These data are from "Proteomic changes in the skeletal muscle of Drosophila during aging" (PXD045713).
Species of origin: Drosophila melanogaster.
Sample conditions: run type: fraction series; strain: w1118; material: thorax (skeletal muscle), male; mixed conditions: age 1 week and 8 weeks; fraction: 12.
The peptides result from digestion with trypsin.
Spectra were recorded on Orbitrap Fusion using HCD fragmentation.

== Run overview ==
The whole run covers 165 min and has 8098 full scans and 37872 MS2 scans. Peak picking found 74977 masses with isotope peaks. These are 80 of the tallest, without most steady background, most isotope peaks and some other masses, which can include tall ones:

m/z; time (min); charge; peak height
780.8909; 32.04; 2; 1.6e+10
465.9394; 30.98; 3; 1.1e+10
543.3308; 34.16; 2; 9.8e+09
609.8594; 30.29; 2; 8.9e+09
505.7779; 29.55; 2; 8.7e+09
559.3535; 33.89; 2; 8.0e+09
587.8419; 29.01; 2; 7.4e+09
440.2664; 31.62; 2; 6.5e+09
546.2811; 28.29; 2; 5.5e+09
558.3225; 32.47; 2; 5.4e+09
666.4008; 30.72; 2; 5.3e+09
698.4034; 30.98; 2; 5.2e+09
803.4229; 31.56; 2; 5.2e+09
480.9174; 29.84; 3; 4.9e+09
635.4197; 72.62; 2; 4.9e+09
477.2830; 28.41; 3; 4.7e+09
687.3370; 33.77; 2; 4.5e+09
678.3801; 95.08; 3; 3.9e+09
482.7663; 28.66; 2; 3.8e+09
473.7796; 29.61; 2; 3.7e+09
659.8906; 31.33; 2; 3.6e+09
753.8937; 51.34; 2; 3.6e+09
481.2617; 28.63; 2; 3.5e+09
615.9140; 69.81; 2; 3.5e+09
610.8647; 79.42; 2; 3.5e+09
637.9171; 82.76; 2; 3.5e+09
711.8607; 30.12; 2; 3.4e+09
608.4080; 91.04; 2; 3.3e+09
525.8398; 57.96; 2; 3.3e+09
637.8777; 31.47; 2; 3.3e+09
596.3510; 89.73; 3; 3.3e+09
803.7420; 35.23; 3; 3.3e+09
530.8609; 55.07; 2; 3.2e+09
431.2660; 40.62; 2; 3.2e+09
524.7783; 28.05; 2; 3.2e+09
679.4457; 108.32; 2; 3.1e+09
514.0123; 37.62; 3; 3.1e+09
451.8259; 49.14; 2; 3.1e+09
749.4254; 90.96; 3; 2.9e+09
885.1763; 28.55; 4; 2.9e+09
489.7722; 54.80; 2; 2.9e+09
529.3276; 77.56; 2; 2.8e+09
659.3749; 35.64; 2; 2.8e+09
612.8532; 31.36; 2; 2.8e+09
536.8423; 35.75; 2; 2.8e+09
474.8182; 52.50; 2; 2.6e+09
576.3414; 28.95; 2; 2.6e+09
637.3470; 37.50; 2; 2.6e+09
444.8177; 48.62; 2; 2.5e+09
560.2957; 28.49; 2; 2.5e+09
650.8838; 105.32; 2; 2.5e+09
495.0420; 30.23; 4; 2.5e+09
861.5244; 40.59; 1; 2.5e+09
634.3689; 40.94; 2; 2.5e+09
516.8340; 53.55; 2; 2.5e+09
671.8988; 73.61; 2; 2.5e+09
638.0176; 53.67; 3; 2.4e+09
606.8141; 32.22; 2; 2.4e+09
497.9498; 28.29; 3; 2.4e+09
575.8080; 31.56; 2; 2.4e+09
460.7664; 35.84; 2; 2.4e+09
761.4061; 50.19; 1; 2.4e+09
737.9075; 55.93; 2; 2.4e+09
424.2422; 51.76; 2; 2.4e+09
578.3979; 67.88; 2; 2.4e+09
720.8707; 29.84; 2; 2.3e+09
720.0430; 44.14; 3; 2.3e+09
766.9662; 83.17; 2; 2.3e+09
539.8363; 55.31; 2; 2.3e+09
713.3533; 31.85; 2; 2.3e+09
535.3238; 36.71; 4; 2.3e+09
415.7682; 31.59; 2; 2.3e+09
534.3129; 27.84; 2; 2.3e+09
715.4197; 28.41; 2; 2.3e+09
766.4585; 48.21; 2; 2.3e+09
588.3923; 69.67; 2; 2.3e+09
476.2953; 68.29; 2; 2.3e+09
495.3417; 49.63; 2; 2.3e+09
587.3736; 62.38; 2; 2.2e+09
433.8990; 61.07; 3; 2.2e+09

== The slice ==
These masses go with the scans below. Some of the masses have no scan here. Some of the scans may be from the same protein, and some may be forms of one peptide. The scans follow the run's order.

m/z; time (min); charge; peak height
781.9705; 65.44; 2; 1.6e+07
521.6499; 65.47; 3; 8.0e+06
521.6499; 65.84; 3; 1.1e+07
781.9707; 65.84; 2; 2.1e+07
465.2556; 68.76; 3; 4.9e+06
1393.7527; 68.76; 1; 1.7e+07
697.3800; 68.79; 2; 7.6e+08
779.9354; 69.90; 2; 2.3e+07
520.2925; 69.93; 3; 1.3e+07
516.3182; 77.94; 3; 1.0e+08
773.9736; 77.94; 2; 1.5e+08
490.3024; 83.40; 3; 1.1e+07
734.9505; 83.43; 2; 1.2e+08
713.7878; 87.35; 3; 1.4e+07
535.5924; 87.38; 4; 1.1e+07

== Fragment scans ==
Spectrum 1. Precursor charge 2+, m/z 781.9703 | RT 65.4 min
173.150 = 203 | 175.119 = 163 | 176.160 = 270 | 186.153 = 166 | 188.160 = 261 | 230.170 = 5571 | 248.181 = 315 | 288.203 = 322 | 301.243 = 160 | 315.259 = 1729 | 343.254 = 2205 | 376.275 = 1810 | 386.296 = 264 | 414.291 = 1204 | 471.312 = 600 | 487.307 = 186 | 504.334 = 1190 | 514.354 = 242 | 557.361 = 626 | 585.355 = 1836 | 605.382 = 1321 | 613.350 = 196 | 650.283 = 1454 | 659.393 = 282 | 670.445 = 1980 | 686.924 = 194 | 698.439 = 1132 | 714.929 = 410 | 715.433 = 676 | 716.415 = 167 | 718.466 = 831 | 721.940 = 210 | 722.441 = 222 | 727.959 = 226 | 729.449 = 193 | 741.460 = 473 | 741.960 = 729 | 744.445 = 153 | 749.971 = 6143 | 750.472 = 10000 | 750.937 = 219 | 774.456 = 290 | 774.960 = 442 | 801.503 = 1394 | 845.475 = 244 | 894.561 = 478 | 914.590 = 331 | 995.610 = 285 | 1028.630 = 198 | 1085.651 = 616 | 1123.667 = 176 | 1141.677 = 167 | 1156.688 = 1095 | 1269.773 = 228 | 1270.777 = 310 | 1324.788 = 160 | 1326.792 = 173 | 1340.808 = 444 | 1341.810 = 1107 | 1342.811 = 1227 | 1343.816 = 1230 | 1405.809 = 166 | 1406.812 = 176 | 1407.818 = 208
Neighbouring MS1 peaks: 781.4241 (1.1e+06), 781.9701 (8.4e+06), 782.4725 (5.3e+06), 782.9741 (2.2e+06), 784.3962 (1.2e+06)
Putative peptide: [TMT6plex]-IAGNIM[Oxidation]LTQK[TMT6plex]
Probability: 0.99
Source protein: GEO07753p1 (Dmel\CG11151, Q9VY92)
Annotated peaks: whole tag (230.170); a1 (315.259); b1 (343.254); y1 (376.275); a2 (386.296); b2 (414.291); b3 (471.312); y2-NH3 (487.307); y2 (504.334); a4 (557.361); b4 (585.355); y3 (605.382); a5 (670.445); b5 (698.439); y4 (718.466); parent-CH4SO(2+) (749.971); parent-CH4SO(2+) M+1 (750.472); y5-CH4SO (801.503); b6 (845.475); b7-CH4SO (894.561); y6-CH4SO (914.590); b8-CH4SO (995.610); y7-CH4SO (1028.630); y8-CH4SO (1085.651); b9-CH4SO (1123.667); y9-CH4SO (1156.688)

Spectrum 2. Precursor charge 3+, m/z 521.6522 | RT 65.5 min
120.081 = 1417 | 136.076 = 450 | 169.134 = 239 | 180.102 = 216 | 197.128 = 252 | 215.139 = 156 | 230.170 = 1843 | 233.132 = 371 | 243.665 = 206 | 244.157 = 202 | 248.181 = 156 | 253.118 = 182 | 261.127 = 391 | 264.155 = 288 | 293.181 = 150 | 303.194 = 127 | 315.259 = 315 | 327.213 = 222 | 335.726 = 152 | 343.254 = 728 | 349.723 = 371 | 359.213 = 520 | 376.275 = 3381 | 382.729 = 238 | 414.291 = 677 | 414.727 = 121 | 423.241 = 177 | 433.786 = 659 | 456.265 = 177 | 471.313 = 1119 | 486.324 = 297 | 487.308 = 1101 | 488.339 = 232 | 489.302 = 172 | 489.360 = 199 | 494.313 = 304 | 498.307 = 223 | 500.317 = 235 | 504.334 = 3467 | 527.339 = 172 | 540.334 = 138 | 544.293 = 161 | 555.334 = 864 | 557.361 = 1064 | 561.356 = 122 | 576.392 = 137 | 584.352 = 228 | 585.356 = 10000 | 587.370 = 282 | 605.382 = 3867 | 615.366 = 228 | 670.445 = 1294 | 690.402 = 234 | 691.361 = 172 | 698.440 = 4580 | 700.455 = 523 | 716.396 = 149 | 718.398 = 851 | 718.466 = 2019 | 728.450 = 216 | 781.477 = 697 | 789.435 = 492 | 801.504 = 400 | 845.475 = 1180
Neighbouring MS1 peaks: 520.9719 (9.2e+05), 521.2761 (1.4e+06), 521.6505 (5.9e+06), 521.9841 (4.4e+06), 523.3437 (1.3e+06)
Same neutral mass as scan 1, at another charge and at about the same time. Shared peaks include scan 1's b3, b4, b5, b6, y1, y2, y3 and y4.
Putative peptide: [TMT6plex]-IAGNIM[Oxidation]LTQK[TMT6plex]
Probability: 0.99
Source protein: GEO07753p1 (Dmel\CG11151, Q9VY92)
Annotated peaks: int. LT-H2O (197.128); int. LT (215.139); whole tag (230.170); int. IM[Oxidation]-CO (233.132); y2-NH3(2+) (244.157); int. IM[Oxidation] (261.127); y3(2+) (303.194); a1 (315.259); b1 (343.254); y1 (376.275); b2 (414.291); b3 (471.313); y2-H2O (486.324); y2-NH3 (487.308); parent-CH4SO(3+) (500.317); y2 (504.334); a4 (557.361); b4 (585.356); y3-H2O (587.370); y3 (605.382); a5 (670.445); b5 (698.440); y4-H2O (700.455); y4 (718.466); b6-CH4SO (781.477); y5-CH4SO (801.504); b6 (845.475)

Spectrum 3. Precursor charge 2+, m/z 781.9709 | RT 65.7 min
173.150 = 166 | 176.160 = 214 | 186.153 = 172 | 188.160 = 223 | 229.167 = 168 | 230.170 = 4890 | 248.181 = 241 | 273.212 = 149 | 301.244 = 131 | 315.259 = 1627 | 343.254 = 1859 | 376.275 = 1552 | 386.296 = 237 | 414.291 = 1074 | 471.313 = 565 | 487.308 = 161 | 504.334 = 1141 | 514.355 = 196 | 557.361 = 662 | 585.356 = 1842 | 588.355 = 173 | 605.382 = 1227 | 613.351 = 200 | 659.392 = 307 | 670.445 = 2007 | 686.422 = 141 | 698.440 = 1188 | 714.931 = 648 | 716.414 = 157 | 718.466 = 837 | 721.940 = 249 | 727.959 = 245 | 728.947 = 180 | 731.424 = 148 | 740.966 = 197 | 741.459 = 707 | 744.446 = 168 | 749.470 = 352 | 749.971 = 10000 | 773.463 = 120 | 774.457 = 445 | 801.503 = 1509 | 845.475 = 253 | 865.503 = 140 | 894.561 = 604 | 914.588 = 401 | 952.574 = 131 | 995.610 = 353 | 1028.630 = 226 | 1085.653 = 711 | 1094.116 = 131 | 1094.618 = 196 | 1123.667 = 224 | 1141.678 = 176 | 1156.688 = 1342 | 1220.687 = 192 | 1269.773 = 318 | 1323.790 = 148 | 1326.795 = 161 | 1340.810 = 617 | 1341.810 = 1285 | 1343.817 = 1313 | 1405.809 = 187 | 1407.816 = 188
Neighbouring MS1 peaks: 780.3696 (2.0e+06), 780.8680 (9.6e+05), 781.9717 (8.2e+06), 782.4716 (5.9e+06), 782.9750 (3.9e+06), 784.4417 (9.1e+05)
The same precursor as scan 1 and at about the same time. Shared peaks include that scan's b3, b4, b5, b6, y1, y2, y3 and y4.
Putative peptide: [TMT6plex]-IAGNIM[Oxidation]LTQK[TMT6plex]
Probability: 0.99
Source protein: GEO07753p1 (Dmel\CG11151, Q9VY92)
Annotated peaks: whole tag (230.170); a1 (315.259); b1 (343.254); y1 (376.275); a2 (386.296); b2 (414.291); b3 (471.313); y2-NH3 (487.308); y2 (504.334); a4 (557.361); b4 (585.356); y3-NH3 (588.355); y3 (605.382); a5 (670.445); b5 (698.440); y4 (718.466); parent-CH4SO(2+) (749.971); parent-NH3(2+) (773.463); y5-CH4SO (801.503); b6 (845.475); y5 (865.503); b7-CH4SO (894.561); y6-CH4SO (914.588); b8-CH4SO (995.610); y7-CH4SO (1028.630); y8-CH4SO (1085.653); b9-CH4SO (1123.667); y9-CH4SO (1156.688); y9 (1220.687)

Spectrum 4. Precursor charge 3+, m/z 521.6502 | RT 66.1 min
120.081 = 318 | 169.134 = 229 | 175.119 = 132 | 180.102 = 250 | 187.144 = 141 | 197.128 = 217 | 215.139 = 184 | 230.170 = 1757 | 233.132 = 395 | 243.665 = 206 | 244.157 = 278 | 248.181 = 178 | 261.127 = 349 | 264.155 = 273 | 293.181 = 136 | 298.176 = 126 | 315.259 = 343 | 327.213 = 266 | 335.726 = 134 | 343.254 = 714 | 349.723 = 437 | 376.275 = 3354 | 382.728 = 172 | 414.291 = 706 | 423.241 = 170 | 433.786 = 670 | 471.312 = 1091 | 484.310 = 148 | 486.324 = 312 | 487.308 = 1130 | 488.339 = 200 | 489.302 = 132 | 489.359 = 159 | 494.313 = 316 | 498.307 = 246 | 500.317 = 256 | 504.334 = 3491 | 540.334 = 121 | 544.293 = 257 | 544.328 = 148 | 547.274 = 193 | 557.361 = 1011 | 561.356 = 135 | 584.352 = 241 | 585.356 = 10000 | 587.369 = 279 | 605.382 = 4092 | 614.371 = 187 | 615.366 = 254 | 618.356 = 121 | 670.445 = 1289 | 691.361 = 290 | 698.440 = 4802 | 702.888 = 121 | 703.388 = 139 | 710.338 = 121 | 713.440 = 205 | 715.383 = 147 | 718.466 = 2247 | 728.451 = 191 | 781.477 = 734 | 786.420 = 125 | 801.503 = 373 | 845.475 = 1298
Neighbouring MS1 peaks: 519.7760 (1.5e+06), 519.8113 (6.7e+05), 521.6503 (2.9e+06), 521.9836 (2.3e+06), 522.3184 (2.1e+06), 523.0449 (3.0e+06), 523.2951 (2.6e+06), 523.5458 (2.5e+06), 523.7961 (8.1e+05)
The same neutral mass as scan 3, in a different charge state and at about the same time. Recurring here: scan 3's b3, b4, b5, b6, y1, y2, y3 and y4.
Putative peptide: [TMT6plex]-IAGNIM[Oxidation]LTQK[TMT6plex]
Probability: 0.99
Source protein: GEO07753p1 (Dmel\CG11151, Q9VY92)
Annotated peaks: int. LT-CO (187.144); int. LT-H2O (197.128); int. LT (215.139); whole tag (230.170); int. IM[Oxidation]-CO (233.132); y2-NH3(2+) (244.157); int. IM[Oxidation] (261.127); a1 (315.259); b1 (343.254); y1 (376.275); b2 (414.291); b3 (471.312); y2-H2O (486.324); y2-NH3 (487.308); parent-CH4SO(3+) (500.317); y2 (504.334); a4 (557.361); b4 (585.356); y3-H2O (587.369); y3 (605.382); a5 (670.445); b5 (698.440); y4 (718.466); b6-CH4SO (781.477); y5-CH4SO (801.503); b6 (845.475)

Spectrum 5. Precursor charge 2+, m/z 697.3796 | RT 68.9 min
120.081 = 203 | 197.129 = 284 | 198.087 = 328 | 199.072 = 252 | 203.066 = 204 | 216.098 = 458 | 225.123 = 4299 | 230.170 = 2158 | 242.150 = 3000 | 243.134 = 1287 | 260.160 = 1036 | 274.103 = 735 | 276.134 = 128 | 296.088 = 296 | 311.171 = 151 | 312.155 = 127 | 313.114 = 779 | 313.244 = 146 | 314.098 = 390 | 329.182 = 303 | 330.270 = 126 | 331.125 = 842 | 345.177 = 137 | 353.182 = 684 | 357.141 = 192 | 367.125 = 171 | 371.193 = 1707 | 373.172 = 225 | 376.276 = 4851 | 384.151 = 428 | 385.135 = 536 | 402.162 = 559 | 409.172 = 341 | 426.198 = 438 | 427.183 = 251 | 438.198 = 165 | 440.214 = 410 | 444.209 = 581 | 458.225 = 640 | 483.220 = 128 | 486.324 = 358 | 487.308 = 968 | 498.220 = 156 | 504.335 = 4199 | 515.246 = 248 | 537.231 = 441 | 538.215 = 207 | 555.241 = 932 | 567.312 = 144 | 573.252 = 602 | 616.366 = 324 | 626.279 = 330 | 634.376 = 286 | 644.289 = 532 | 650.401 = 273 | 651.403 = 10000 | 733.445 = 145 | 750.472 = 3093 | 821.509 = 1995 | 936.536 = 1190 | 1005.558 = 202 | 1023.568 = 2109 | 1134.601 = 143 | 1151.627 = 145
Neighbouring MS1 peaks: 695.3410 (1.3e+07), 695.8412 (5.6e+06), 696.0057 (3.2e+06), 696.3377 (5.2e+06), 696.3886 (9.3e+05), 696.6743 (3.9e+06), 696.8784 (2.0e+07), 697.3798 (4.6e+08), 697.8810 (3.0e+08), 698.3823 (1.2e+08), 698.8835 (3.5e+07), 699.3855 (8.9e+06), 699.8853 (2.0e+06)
Putative peptide: [Acetyl]-SLQSDAVFQK[TMT6plex]
Probability: 0.99
Source protein: GEO07753p1 (Dmel\CG11151, Q9VY92)
Annotated peaks: immonium F (120.081); int. QS-H2O (198.087); int. SD (203.066); int. QS (216.098); b2-H2O (225.123); whole tag (230.170); int. LQ (242.150); b2 (243.134); int. SDA (274.103); int. FQ (276.134); int. LQS-H2O (311.171); int. QSD-H2O (313.114); int. LQS (329.182); int. QSD (331.125); b3-H2O (353.182); b3 (371.193); int. SDAV (373.172); y1 (376.276); int. QSDA (402.162); b4-H2O (440.214); int. LQSD (444.209); b4 (458.225); y2-H2O (486.324); y2-NH3 (487.308); y2 (504.335); b5-H2O (555.241); y8-H2O(2+) (567.312); b5 (573.252); b6-H2O (626.279); y3-NH3 (634.376); b6 (644.289); y3 (651.403); y4-NH3 (733.445); y4 (750.472); y5 (821.509); y6 (936.536); y7-H2O (1005.558); y7 (1023.568); y8-NH3 (1134.601); y8 (1151.627)

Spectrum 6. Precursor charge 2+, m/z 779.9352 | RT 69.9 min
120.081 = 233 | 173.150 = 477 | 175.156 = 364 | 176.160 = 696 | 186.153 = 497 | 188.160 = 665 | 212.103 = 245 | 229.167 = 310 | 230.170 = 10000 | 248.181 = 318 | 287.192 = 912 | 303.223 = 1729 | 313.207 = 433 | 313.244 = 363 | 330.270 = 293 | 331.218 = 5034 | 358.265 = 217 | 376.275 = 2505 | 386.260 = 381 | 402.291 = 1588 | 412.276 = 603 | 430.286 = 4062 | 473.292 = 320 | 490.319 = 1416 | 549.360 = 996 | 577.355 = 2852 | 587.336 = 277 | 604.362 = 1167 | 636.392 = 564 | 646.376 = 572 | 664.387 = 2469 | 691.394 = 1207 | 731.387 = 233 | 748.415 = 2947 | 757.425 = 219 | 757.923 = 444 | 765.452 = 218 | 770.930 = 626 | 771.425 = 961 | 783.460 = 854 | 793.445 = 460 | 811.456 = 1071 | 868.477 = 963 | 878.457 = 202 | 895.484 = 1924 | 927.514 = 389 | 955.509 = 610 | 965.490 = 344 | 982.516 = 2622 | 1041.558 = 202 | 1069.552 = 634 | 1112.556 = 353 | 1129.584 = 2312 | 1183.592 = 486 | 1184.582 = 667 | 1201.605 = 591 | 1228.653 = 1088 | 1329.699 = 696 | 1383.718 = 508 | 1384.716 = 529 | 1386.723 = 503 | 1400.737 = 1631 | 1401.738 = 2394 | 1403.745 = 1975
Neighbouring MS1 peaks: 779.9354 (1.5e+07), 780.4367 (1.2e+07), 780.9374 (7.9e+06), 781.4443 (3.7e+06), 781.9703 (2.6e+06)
Putative peptide: [TMT6plex]-TVFSFGSNNK[TMT6plex]
Probability: 0.99
Source protein: 26S proteasome non-ATPase regulatory subunit 2 (Rpn1, Q9VW54)
Annotated peaks: immonium F (120.081); whole tag (230.170); a1 (303.223); b1 (331.218); y1-H2O (358.265); y1 (376.275); a2 (402.291); b2-H2O (412.276); b2 (430.286); y2-NH3 (473.292); y2 (490.319); a3 (549.360); b3 (577.355); y3-NH3 (587.336); y3 (604.362); a4 (636.392); b4-H2O (646.376); b4 (664.387); y4 (691.394); y5-NH3 (731.387); y5 (748.415); parent-H2O(2+) (770.930); parent-NH3(2+) (771.425); a5 (783.460); b5-H2O (793.445); b5 (811.456); b6 (868.477); y6-NH3 (878.457); y6 (895.484); a7 (927.514); b7 (955.509); y7-NH3 (965.490); y7 (982.516); a8 (1041.558); b8 (1069.552); y8-NH3 (1112.556); y8 (1129.584); b9 (1183.592); y9 (1228.653)

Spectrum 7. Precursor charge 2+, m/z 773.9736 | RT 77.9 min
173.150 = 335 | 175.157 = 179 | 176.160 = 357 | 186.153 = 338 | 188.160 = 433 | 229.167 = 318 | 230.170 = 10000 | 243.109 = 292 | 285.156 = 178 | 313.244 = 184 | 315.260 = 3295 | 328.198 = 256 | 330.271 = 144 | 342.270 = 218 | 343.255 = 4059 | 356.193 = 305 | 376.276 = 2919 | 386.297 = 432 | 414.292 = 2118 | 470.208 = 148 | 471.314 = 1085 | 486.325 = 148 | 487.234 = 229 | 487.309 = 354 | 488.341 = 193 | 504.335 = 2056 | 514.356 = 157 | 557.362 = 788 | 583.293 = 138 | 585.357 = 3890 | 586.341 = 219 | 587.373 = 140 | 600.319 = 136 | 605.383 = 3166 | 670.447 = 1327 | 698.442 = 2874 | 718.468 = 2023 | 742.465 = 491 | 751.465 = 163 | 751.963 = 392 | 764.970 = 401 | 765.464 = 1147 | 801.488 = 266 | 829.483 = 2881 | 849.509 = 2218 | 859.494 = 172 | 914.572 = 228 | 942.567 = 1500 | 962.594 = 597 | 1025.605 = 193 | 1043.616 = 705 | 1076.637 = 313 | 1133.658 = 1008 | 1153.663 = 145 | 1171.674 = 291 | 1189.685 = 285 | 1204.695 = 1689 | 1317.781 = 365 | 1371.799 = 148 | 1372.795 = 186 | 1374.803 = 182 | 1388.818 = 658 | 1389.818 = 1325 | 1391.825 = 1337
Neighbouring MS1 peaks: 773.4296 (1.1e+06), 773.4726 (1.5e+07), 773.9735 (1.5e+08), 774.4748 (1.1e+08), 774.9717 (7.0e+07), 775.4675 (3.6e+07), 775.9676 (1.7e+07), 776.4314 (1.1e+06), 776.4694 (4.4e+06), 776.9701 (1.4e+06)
Compared with scan 1, this peptide measures about 15.99 Da lighter. The peaks in common include that scan's b2, b3, b4, b5, y1, y2, y3 and y4. Moved by the same mass: that scan's b6 to 829.483.
Putative peptide: [TMT6plex]-IAGNIMLTQK[TMT6plex]
Probability: 0.99
Source protein: GEO07753p1 (Dmel\CG11151, Q9VY92)
Annotated peaks: whole tag (230.170); int. AGN (243.109); int. GNI (285.156); a1 (315.260); b1 (343.255); int. AGNI (356.193); y1 (376.276); a2 (386.297); b2 (414.292); b3 (471.314); y2-H2O (486.325); y2-NH3 (487.309); y2 (504.335); a4 (557.362); b4 (585.357); y3-H2O (587.373); y3 (605.383); a5 (670.447); b5 (698.442); y4 (718.468); parent-H2O(2+) (764.970); parent-NH3(2+) (765.464); a6 (801.488); b6 (829.483); y5 (849.509); a7 (914.572); b7 (942.567); y6 (962.594); b8-H2O (1025.605); b8 (1043.616); y7 (1076.637); y8 (1133.658); b9-H2O (1153.663); b9 (1171.674); y9 (1204.695)

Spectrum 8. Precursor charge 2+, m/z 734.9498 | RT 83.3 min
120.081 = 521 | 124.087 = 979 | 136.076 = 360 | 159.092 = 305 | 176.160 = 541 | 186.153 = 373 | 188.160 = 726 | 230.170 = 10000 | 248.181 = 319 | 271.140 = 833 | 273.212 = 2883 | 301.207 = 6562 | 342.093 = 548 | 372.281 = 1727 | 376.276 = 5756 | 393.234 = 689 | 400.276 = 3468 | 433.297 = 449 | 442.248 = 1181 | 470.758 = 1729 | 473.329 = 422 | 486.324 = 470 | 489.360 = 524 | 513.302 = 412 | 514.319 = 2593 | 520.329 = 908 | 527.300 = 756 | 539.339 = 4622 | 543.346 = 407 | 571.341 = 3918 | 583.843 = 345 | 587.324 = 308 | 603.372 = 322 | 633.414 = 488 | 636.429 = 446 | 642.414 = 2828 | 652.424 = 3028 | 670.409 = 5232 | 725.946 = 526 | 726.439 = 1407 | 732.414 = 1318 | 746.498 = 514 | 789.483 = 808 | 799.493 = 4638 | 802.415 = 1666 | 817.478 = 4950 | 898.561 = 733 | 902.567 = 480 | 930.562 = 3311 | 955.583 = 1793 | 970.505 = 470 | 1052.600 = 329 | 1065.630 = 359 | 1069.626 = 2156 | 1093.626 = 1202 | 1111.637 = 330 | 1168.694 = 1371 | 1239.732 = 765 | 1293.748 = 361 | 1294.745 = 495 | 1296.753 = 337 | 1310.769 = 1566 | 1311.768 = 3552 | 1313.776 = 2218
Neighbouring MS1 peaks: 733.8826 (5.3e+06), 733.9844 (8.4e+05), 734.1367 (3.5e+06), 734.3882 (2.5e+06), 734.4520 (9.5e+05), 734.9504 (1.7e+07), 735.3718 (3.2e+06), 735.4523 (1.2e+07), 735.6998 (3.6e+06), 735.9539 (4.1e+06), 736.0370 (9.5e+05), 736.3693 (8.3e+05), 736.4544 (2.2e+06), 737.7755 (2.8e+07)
Putative peptide: [TMT6plex]-AVNGVFLYK[TMT6plex]
Probability: 0.99
Source protein: GEO07753p1 (Dmel\CG11151, Q9VY92)
Annotated peaks: immonium F (120.081); immonium Y (136.076); whole tag (230.170); int. VNG (271.140); a1 (273.212); b1 (301.207); a2 (372.281); y1 (376.276); b2 (400.276); a3 (486.324); b3 (514.319); y2 (539.339); a4 (543.346); b4 (571.341); a5 (642.414); y3 (652.424); b5 (670.409); parent-H2O(2+) (725.946); parent-NH3(2+) (726.439); a6 (789.483); y4 (799.493); b6 (817.478); y5 (898.561); a7 (902.567); b7 (930.562); y6 (955.583); y7-NH3 (1052.600); a8 (1065.630); y7 (1069.626); b8 (1093.626); y8 (1168.694)

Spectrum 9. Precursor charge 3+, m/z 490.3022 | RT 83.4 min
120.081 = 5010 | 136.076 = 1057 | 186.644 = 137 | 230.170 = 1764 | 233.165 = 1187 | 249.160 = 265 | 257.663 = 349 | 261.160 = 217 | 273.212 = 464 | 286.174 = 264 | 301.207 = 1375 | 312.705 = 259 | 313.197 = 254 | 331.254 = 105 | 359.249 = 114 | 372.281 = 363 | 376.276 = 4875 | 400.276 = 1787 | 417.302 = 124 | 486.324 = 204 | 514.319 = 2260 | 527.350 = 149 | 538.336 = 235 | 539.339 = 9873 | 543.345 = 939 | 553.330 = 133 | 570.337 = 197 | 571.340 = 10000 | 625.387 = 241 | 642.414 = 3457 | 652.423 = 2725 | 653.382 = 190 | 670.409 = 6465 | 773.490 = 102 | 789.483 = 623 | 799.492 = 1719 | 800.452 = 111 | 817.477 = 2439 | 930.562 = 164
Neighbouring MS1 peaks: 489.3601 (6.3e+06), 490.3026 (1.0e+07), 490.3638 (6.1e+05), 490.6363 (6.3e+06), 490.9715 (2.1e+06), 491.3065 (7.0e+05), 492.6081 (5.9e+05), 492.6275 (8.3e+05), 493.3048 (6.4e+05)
Same neutral mass as scan 8, at another charge and at about the same time. The peaks in common include that scan's b4, b5, b6, b7, y1, y2, y3 and y4.
Putative peptide: [TMT6plex]-AVNGVFLYK[TMT6plex]
Probability: 0.99
Source protein: GEO07753p1 (Dmel\CG11151, Q9VY92)
Annotated peaks: immonium F (120.081); immonium Y (136.076); whole tag (230.170); int. FL-CO (233.165); int. FL (261.160); a1 (273.212); b1 (301.207); y1-NH3 (359.249); a2 (372.281); y1 (376.276); b2 (400.276); a3 (486.324); b3 (514.319); y2 (539.339); a4 (543.345); b4-H2O (553.330); b4 (571.340); a5 (642.414); y3 (652.423); b5-NH3 (653.382); b5 (670.409); a6 (789.483); y4 (799.492); b6-NH3 (800.452); b6 (817.477); b7 (930.562)

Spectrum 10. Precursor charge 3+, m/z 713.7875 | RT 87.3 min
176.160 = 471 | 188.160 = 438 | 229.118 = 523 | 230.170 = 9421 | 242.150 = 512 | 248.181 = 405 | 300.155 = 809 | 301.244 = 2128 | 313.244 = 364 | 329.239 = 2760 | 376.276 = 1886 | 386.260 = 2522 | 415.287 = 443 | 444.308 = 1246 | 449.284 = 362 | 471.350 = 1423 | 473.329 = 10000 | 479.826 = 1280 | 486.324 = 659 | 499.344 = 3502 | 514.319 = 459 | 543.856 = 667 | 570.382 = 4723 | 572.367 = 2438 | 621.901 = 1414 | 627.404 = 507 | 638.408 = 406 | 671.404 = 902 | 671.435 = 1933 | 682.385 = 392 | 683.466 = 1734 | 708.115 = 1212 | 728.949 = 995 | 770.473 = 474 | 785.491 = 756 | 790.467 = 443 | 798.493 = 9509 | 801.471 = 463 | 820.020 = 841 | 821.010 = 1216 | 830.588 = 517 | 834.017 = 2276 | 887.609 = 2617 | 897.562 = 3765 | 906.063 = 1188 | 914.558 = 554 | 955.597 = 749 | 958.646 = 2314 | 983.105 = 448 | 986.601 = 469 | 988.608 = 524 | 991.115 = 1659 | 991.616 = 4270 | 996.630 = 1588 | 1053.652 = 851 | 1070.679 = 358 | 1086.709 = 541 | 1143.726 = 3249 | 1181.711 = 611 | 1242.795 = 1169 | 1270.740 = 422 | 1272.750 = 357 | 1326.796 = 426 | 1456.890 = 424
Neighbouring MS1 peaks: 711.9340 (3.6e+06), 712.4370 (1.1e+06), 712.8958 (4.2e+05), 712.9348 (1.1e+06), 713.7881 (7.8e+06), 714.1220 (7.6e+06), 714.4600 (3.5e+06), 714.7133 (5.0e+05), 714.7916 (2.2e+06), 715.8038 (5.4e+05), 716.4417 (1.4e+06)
Putative peptide: [TMT6plex]-VGIAIDVVGQAGK[TMT6plex]PK[TMT6plex]
Probability: 0.99
Source protein: 26S proteasome non-ATPase regulatory subunit 2 (Rpn1, Q9VW54)
Annotated peaks: int. ID (229.118); whole tag (230.170); int. GIA (242.150); int. AID (300.155); a1 (301.244); b1 (329.239); y1 (376.276); b2 (386.260); int. GK[TMT6plex] (415.287); y4(2+) (444.308); a3 (471.350); y2 (473.329); y5(2+) (479.826); int. AGK[TMT6plex] (486.324); b3 (499.344); y6(2+) (543.856); b4 (570.382); y7(2+) (572.367); y8(2+) (621.901); y9(2+) (671.435); b5 (683.466); parent-NH3(3+) (708.115); y10(2+) (728.949); y11(2+) (785.491); b6 (798.493); y12(2+) (821.010); y3 (830.588); b13(2+) (834.017); y4 (887.609); b7 (897.562); y14(2+) (906.063); y5 (958.646); b8 (996.630); b9 (1053.652); y6 (1086.709); y7 (1143.726); b10 (1181.711); y8 (1242.795); y10 (1456.890)

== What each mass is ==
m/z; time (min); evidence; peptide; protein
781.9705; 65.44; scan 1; [TMT6plex]-IAGNIM[Oxidation]LTQK[TMT6plex]; GEO07753p1 (Q9VY92)
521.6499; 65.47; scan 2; [TMT6plex]-IAGNIM[Oxidation]LTQK[TMT6plex]; GEO07753p1 (Q9VY92)
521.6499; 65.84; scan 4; [TMT6plex]-IAGNIM[Oxidation]LTQK[TMT6plex]; GEO07753p1 (Q9VY92)
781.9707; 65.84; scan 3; [TMT6plex]-IAGNIM[Oxidation]LTQK[TMT6plex]; GEO07753p1 (Q9VY92)
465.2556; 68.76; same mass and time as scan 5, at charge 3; [Acetyl]-SLQSDAVFQK[TMT6plex]; GEO07753p1 (Q9VY92)
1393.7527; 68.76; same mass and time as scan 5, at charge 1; [Acetyl]-SLQSDAVFQK[TMT6plex]; GEO07753p1 (Q9VY92)
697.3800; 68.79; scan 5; [Acetyl]-SLQSDAVFQK[TMT6plex]; GEO07753p1 (Q9VY92)
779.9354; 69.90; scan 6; [TMT6plex]-TVFSFGSNNK[TMT6plex]; Rpn1
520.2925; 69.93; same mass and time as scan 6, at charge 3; [TMT6plex]-TVFSFGSNNK[TMT6plex]; Rpn1
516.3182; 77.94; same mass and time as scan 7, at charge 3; [TMT6plex]-IAGNIMLTQK[TMT6plex]; GEO07753p1 (Q9VY92)
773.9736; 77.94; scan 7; [TMT6plex]-IAGNIMLTQK[TMT6plex]; GEO07753p1 (Q9VY92)
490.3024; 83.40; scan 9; [TMT6plex]-AVNGVFLYK[TMT6plex]; GEO07753p1 (Q9VY92)
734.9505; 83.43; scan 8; [TMT6plex]-AVNGVFLYK[TMT6plex]; GEO07753p1 (Q9VY92)
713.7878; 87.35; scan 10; [TMT6plex]-VGIAIDVVGQAGK[TMT6plex]PK[TMT6plex]; Rpn1
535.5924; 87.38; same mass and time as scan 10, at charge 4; [TMT6plex]-VGIAIDVVGQAGK[TMT6plex]PK[TMT6plex]; Rpn1

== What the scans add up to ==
- Scans 1, 2, 3, 4, 5, 7, 8 and 9: 3 peptides of GEO07753p1 (Dmel\CG11151, Q9VY92). These scans cover residues 2-11, 25-33 and 95-104 of its 115 residues.
- Scans 6 and 10: 2 peptides of 26S proteasome non-ATPase regulatory subunit 2 (Rpn1, Q9VW54). These scans cover residues 499-508 and 857-871 of its 919 residues.